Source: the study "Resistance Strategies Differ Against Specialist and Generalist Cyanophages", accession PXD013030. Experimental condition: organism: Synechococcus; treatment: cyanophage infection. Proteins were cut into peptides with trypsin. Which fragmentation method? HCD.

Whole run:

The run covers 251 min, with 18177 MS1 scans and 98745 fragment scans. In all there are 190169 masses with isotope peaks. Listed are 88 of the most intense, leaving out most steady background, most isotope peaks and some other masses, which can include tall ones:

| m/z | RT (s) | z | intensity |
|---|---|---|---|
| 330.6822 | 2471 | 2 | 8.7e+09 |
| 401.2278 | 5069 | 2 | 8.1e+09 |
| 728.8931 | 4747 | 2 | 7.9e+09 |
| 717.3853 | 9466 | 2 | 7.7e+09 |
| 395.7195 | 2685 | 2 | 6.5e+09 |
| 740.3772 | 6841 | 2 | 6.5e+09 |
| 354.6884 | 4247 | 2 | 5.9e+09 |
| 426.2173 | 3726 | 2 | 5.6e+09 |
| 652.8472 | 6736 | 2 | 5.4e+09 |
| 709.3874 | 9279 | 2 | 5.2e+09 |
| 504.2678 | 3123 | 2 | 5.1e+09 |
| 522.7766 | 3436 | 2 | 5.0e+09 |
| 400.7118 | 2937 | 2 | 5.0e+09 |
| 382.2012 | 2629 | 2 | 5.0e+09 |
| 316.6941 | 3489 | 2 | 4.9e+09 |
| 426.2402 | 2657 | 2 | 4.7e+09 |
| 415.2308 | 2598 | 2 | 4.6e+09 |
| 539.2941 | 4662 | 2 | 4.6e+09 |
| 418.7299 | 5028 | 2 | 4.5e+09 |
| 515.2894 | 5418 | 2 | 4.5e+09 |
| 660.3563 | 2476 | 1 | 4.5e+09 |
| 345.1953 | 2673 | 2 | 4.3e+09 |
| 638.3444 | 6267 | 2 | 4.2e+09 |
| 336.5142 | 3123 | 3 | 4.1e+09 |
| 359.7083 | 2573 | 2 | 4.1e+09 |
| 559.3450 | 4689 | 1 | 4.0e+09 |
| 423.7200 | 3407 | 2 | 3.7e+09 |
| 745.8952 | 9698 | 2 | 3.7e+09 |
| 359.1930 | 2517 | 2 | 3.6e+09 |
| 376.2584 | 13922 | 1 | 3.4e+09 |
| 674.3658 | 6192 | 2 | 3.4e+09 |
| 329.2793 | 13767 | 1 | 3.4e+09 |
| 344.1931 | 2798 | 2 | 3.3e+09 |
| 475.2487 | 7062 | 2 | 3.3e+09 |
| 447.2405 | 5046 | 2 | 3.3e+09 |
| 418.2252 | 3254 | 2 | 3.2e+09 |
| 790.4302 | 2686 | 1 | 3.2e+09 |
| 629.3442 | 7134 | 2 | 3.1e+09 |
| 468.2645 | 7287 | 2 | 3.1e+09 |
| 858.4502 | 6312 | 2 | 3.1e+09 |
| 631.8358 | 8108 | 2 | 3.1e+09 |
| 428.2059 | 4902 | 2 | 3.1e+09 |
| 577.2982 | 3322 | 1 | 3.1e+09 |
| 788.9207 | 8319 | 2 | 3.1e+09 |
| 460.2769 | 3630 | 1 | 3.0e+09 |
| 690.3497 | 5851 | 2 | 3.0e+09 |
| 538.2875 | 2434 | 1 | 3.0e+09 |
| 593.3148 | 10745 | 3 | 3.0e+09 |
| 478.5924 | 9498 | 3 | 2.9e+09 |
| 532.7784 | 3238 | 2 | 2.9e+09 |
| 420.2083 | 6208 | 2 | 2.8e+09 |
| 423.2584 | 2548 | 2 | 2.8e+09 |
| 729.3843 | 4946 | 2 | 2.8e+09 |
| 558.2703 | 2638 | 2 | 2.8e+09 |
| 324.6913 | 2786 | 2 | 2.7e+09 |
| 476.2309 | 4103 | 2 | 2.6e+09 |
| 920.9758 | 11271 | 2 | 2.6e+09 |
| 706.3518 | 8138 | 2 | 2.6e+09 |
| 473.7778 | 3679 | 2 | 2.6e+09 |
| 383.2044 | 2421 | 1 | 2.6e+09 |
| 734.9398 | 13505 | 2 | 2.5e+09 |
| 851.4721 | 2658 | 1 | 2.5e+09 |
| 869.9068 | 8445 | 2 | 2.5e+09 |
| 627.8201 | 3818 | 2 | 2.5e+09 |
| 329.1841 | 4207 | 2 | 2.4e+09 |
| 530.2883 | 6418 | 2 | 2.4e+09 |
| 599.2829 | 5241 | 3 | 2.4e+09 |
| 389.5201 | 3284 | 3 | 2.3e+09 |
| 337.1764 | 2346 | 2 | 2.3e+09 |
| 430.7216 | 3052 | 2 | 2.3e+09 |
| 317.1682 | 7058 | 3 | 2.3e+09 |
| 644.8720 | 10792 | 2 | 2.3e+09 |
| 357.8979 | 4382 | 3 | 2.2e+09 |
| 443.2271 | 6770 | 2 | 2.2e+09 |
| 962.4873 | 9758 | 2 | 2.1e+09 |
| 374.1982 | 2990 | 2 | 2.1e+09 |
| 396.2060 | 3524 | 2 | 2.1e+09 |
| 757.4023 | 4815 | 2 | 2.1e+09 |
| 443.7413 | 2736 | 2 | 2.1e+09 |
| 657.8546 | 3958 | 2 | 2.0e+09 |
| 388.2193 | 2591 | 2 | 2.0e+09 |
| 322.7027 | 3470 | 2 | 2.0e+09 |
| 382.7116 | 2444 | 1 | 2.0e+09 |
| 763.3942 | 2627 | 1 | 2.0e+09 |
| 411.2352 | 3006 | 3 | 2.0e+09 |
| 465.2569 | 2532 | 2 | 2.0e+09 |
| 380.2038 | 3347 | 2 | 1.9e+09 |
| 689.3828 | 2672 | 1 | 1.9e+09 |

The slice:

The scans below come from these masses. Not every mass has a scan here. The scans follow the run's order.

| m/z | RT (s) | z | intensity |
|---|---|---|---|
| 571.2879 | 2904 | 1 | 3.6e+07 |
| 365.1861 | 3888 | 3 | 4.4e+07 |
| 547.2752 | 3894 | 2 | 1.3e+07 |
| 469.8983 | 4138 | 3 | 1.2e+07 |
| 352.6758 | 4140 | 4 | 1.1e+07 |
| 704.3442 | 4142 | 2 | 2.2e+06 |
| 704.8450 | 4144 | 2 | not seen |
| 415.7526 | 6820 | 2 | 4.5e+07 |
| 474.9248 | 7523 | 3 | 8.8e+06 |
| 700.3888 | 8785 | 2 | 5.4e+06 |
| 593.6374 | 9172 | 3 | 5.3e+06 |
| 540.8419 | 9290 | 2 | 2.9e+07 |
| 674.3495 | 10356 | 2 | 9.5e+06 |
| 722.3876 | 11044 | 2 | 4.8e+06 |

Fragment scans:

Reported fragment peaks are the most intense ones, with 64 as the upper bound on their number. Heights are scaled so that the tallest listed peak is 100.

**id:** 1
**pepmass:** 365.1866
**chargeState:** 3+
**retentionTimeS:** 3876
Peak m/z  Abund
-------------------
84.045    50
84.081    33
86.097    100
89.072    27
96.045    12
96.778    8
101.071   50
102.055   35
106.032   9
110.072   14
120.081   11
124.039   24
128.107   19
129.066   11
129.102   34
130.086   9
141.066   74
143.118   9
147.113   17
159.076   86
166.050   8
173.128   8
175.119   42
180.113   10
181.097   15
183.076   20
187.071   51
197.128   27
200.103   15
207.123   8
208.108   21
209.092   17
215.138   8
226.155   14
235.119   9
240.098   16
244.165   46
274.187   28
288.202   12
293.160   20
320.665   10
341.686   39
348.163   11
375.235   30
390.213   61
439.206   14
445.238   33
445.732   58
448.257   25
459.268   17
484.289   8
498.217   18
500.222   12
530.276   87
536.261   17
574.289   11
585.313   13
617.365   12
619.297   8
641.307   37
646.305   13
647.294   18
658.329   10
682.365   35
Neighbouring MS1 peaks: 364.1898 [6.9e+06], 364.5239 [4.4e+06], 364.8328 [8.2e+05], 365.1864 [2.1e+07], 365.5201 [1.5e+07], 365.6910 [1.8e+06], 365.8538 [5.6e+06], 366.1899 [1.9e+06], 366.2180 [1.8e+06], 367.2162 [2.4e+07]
Fragment assignments: {"84.045": "imm E-H2O", "84.081": "imm K-NH3", "101.071": "imm Q", "102.055": "imm E", "110.072": "imm H", "120.081": "imm F", "129.102": "y1-H2O", "130.086": "y1-NH3", "147.113": "y1", "159.076": "a2", "187.071": "b2", "226.155": "y2-H2O", "244.165": "y2", "293.160": "y5^2", "341.686": "y6^2", "390.213": "y7^2", "439.206": "internal-PHGF", "445.732": "y8-NH3^2", "448.257": "y4", "536.261": "internal-PPHGF", "585.313": "y5", "682.365": "y6"}
Best match: GEQPPHGFPK
Probability: 99%

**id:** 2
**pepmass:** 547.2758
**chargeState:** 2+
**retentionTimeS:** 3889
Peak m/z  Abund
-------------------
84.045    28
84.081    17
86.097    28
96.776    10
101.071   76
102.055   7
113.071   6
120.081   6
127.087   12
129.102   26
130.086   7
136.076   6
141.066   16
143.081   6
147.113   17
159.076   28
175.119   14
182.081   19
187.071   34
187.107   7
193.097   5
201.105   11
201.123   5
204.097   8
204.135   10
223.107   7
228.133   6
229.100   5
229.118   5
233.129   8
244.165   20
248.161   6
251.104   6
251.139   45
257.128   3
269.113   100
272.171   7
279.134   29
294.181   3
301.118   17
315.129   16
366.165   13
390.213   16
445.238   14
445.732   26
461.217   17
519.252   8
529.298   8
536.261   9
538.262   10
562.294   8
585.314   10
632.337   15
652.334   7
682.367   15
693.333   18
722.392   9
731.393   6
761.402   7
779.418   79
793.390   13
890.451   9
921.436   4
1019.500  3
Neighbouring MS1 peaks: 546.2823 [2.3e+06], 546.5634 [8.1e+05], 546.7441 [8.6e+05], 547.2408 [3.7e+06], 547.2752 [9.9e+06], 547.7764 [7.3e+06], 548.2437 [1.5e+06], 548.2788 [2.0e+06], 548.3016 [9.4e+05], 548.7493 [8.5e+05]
Same neutral mass as scan 1, at another charge and at about the same time. Shared peaks include scan 1's b2, y1, y2, y5, y6 and y7^2.
Fragment assignments: {"84.045": "imm E-H2O", "84.081": "imm K-NH3", "101.071": "imm Q", "102.055": "imm E", "120.081": "imm F", "129.102": "y1-H2O", "130.086": "y1-NH3", "147.113": "y1", "159.076": "a2", "187.071": "b2", "244.165": "y2", "315.129": "b3", "390.213": "y7^2", "445.732": "y8-NH3^2", "536.261": "internal-PPHGF", "585.314": "y5", "682.367": "y6", "779.418": "y7", "890.451": "y8-NH3", "1019.500": "y9-NH3"}
Best match: GEQPPHGFPK
Probability: 99%

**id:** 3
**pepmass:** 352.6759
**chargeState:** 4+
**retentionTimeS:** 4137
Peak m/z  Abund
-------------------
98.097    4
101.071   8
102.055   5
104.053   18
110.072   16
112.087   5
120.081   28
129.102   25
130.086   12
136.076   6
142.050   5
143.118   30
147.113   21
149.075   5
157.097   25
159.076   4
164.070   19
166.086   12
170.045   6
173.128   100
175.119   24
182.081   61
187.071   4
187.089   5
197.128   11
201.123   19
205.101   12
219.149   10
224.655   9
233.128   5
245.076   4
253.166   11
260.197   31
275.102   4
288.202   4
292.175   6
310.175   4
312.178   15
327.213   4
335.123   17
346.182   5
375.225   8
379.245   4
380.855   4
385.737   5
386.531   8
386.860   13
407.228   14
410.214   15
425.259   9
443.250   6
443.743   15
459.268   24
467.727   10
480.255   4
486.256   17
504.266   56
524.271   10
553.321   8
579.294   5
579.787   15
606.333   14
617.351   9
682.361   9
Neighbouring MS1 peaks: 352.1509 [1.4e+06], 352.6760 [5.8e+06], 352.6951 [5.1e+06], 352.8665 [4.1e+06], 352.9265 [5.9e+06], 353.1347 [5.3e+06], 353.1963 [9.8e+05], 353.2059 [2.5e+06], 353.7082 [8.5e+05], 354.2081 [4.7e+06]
Fragment assignments: {"101.071": "imm Q", "102.055": "imm E", "104.053": "imm M", "110.072": "imm H", "112.087": "imm R-NH3", "175.119": "y1", "205.101": "a2", "312.178": "y2", "410.214": "y6^2", "425.259": "y3", "467.727": "y7^2", "524.271": "y8^2", "553.321": "y4", "579.294": "y9-H2O^2", "579.787": "y9-NH3^2", "682.361": "y5"}
Best match: TMQLDHEQLHR
Probability: 99%

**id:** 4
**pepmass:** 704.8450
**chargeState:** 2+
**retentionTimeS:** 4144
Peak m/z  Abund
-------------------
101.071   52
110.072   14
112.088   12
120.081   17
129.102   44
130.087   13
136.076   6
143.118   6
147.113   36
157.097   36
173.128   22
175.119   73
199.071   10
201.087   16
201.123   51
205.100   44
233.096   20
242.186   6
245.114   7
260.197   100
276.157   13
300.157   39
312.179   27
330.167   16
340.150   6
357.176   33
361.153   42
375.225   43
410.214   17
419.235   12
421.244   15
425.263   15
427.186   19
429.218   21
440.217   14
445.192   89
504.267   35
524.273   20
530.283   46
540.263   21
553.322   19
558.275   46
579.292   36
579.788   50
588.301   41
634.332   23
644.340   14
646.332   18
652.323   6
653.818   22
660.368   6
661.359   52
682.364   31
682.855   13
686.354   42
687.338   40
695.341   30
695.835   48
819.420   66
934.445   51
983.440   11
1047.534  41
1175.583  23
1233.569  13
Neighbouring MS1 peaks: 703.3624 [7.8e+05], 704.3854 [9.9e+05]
Fragment assignments: {"101.071": "imm Q", "110.072": "imm H", "112.088": "imm R-NH3", "175.119": "y1", "205.100": "a2", "233.096": "b2", "312.179": "y2", "357.176": "internal-QLD", "361.153": "b3", "410.214": "y6^2", "425.263": "y3", "524.273": "y8^2", "553.322": "y4", "579.292": "y9-H2O^2", "579.788": "y9-NH3^2", "588.301": "y9^2", "653.818": "y10^2", "682.364": "y5", "695.341": "precursor-H2O^2", "695.835": "precursor-NH3^2", "819.420": "y6", "934.445": "y7", "1047.534": "y8", "1175.583": "y9", "1233.569": "b10"}
Best match: TMQLDHEQLHR at M+1
Probability: 99%

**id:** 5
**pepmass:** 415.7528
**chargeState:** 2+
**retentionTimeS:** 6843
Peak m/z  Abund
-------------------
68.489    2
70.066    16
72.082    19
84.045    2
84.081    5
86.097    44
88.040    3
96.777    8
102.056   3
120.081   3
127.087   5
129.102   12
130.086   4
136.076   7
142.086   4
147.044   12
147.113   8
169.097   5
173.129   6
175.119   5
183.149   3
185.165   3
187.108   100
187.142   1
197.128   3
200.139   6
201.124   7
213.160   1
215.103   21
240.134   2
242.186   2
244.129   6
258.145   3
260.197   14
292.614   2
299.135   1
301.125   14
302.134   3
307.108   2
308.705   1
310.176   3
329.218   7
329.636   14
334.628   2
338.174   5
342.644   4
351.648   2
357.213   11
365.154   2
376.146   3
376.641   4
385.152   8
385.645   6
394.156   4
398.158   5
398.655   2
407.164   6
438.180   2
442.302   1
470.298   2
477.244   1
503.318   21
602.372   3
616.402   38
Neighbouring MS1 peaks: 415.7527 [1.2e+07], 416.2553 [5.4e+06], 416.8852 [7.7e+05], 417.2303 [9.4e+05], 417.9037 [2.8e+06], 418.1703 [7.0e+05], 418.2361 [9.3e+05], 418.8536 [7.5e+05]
Fragment assignments: {"72.082": "imm V", "84.081": "imm K-NH3", "86.097": "imm L/I", "88.040": "a1", "129.102": "y1-H2O", "130.086": "y1-NH3", "147.113": "y1", "173.129": "internal-IS-CO", "185.165": "internal-VI-CO", "187.108": "a2", "201.124": "internal-IS", "213.160": "internal-VI", "215.103": "b2", "240.134": "internal-ISG-H2O", "242.186": "y2-H2O", "244.129": "internal-SGV", "258.145": "internal-ISG", "260.197": "y2", "308.705": "y6^2", "310.176": "b3-H2O", "357.213": "internal-VISG", "503.318": "y5", "616.402": "y6"}
Best match: DVISGVIK
Probability: 45%
Competing matches: another sequence or form (55%)

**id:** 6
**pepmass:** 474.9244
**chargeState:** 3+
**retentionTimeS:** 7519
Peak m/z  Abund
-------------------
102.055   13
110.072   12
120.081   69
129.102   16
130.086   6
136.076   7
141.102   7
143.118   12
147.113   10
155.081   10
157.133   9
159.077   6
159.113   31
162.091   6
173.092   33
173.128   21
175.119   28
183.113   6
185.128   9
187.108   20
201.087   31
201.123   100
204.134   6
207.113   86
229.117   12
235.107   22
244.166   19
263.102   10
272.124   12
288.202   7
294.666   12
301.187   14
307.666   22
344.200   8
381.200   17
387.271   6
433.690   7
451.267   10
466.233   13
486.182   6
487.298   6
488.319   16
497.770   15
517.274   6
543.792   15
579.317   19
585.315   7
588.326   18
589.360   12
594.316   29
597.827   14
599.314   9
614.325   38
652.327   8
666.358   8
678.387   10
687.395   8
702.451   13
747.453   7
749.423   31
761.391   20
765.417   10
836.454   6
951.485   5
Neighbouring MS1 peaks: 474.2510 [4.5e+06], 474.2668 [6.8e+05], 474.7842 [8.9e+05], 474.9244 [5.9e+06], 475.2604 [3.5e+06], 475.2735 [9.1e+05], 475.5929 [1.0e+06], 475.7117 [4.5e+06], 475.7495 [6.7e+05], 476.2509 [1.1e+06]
Fragment assignments: {"102.055": "imm E", "110.072": "imm H", "129.102": "y1-H2O", "130.086": "y1-NH3", "147.113": "y1", "201.123": "a2", "229.117": "b2", "244.166": "y2", "497.770": "y8^2", "597.827": "y10^2", "666.358": "y5", "951.485": "b8"}
Best match: DLSLTNIH[+57.0215]EVPK
Probability: 55%
Competing matches: DLSLTNIHE[+57.0215]VPK (15%); another sequence or form (30%)
The peaks do not settle the modification site.

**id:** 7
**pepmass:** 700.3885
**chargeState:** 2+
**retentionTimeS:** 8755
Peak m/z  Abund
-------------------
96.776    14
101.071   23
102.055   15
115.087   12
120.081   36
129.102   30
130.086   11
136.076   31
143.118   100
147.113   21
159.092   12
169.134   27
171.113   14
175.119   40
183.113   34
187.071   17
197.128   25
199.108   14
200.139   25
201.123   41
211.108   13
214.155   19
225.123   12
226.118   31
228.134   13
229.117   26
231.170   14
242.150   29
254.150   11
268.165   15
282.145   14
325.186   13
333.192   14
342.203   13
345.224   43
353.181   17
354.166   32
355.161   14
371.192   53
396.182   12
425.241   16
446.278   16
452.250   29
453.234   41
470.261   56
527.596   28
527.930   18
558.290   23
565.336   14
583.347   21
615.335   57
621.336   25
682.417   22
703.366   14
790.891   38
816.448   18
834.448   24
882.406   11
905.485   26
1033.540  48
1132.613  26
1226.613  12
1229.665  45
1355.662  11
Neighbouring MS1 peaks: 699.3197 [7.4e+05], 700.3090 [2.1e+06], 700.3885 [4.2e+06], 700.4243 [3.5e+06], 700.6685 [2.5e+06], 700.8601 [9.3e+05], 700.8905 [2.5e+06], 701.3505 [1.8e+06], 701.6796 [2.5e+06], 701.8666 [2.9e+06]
Fragment assignments: {"101.071": "imm Q", "102.055": "imm E", "120.081": "imm F", "143.118": "a1", "171.113": "b1", "175.119": "y1", "228.134": "internal-VGA", "254.150": "internal-PVG", "268.165": "b2", "325.186": "internal-PVGA", "615.335": "y12^2", "834.448": "y7", "905.485": "y8", "1033.540": "y10", "1132.613": "y11", "1229.665": "y12"}
Best match: [+57.0215]-IPVGAAGFEQVVR
Probability: 85%
Competing matches: another sequence or form (15%)

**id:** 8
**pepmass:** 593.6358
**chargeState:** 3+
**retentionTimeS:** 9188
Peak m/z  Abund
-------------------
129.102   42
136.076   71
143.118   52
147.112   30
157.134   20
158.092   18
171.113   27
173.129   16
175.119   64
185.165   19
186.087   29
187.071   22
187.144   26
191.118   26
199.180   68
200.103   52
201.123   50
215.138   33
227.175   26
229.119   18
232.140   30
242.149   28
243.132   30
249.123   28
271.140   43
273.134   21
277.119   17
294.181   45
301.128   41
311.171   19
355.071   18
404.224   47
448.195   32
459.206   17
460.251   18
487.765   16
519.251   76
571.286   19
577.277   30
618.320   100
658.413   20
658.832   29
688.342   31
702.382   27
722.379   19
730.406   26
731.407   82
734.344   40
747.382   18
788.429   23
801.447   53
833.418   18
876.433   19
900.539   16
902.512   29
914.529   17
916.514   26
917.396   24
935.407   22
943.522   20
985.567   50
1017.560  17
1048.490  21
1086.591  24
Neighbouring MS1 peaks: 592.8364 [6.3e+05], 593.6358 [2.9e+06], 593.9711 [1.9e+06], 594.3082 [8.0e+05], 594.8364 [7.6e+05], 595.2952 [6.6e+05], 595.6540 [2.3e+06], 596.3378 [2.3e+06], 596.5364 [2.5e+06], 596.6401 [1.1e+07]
Fragment assignments: {"158.092": "y1-NH3", "175.119": "y1", "232.140": "y2", "249.123": "b5-H2O^2", "311.171": "b3-H2O", "404.224": "y4", "459.206": "b8-H2O^2", "519.251": "y5", "618.320": "y6", "688.342": "b12^2", "731.407": "y7", "917.396": "b8-H2O", "935.407": "b8", "1048.490": "b9"}
Best match: AKEEGFD[+57.0215]TLLVDTAGR
Probability: 10%
Competing matches: [+57.0215]-AKEEGFDTLLVDTAGR (10%); AKEE[+57.0215]GFDTLLVDTAGR (10%); another sequence or form (70%)
The peaks do not settle the modification site.

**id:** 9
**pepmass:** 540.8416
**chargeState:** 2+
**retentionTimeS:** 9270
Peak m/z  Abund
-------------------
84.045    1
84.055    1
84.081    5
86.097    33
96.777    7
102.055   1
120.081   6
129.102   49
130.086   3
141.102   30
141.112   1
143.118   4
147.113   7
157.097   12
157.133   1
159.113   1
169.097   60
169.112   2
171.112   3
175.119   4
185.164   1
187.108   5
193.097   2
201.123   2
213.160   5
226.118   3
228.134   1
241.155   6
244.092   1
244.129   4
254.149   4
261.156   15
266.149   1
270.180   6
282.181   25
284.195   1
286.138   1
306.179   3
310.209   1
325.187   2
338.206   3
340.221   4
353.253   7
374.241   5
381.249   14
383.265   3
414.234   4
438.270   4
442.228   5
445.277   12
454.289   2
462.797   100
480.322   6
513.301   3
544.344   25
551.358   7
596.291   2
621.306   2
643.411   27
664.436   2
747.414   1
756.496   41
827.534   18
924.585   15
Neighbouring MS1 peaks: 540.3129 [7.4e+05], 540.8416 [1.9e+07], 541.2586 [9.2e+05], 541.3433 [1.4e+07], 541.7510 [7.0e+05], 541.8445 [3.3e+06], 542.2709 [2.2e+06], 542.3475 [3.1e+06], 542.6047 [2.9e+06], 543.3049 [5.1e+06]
Fragment assignments: {"84.081": "imm K-NH3", "86.097": "imm L/I", "129.102": "a2", "130.086": "y1-NH3", "141.102": "internal-PA-CO", "143.118": "internal-VA-CO", "147.113": "y1", "157.097": "b2", "169.097": "internal-PA", "171.112": "internal-VA", "185.164": "internal-LV-CO", "213.160": "internal-LV", "228.134": "internal-LN", "244.129": "y2-NH3", "254.149": "b3", "261.156": "y2", "270.180": "internal-VVA", "282.181": "internal-PAL", "284.195": "internal-ALV", "325.187": "b4", "374.241": "y3", "381.249": "internal-VPAL", "383.265": "internal-ALVV", "438.270": "b5", "445.277": "y4", "462.797": "y9^2", "544.344": "y5", "551.358": "internal-PALVVA", "643.411": "y6", "756.496": "y7", "827.534": "y8", "924.585": "y9"}
Best match: GVPALVVALNK
Probability: 99%

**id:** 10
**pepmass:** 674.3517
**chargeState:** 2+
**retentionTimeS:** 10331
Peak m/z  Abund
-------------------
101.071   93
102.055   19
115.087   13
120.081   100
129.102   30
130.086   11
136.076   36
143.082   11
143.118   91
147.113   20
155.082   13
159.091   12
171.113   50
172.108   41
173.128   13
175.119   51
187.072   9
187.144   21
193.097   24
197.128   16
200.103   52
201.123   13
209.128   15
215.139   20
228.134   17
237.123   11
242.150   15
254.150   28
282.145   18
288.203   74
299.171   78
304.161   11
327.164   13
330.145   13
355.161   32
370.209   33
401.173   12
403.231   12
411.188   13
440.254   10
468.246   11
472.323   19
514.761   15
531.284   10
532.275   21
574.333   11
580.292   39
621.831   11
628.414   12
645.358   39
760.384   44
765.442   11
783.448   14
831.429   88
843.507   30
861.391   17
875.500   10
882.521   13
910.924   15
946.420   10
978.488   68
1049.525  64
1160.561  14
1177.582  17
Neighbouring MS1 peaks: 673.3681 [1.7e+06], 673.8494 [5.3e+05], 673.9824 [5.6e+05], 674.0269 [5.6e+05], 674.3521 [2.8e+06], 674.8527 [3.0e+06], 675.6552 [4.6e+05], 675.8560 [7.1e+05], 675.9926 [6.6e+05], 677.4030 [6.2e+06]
Fragment assignments: {"101.071": "imm Q", "102.055": "imm E", "120.081": "imm F", "143.118": "a2", "171.113": "b2", "172.108": "internal-QA-CO", "175.119": "y1", "187.072": "internal-AD", "200.103": "internal-QA", "228.134": "internal-VQ", "282.145": "b3-NH3", "288.203": "y2", "299.171": "b3", "370.209": "b4", "403.231": "y3", "532.275": "y4", "580.292": "y10-H2O^2", "645.358": "y5", "760.384": "y6", "978.488": "y8", "1049.525": "y9", "1160.561": "y10-NH3", "1177.582": "y10"}
Best match: AVQAFADLEDLR
Probability: 99%

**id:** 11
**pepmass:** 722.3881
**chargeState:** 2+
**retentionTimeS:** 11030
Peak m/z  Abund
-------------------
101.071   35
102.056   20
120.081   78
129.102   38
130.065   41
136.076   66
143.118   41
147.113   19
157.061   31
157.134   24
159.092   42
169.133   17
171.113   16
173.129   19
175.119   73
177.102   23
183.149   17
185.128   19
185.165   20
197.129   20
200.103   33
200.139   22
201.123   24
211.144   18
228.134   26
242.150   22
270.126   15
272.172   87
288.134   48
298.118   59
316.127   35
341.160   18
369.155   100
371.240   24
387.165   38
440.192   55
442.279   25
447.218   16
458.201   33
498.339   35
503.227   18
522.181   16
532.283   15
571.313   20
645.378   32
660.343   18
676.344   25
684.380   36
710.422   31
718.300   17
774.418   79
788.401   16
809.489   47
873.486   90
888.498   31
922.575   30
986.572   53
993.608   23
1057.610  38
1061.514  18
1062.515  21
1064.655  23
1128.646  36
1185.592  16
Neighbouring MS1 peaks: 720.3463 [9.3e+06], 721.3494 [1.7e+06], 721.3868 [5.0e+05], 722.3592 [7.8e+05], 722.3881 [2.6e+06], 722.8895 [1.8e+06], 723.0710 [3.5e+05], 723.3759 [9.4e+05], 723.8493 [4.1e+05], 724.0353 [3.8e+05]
Fragment assignments: {"102.056": "a1", "157.134": "internal-AL-CO", "159.092": "imm W", "175.119": "y1", "183.149": "internal-PL-CO", "185.128": "internal-AL", "211.144": "internal-PL", "288.134": "a2", "298.118": "b2-H2O", "316.127": "b2", "369.155": "b3-H2O", "387.165": "b3", "440.192": "b4-H2O", "458.201": "b4", "498.339": "y4", "645.378": "y5", "710.422": "y6-CH4SO", "774.418": "y6", "809.489": "y7-CH4SO", "873.486": "y7", "922.575": "y8-CH4SO", "986.572": "y8", "993.608": "y9-CH4SO", "1057.610": "y9", "1128.646": "y10"}
Best match: EWAALVEM[+15.9949]PLIR
Probability: 99%

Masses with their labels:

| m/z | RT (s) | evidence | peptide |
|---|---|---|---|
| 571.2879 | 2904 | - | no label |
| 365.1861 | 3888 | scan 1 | GEQPPHGFPK |
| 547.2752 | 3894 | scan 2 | GEQPPHGFPK |
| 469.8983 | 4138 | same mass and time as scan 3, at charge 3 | TMQLDHEQLHR |
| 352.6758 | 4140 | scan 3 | TMQLDHEQLHR |
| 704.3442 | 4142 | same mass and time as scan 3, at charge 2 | TMQLDHEQLHR |
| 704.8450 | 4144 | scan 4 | TMQLDHEQLHR at M+1 |
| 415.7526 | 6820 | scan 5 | DVISGVIK (only a guess) |
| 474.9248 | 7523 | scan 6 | DLSLTNIH[+57.0215]EVPK (uncertain) |
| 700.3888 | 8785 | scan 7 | [+57.0215]-IPVGAAGFEQVVR |
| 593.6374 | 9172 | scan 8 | AKEEGFD[+57.0215]TLLVDTAGR (only a guess) |
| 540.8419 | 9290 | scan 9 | GVPALVVALNK |
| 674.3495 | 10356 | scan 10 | AVQAFADLEDLR |
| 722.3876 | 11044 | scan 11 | EWAALVEM[+15.9949]PLIR |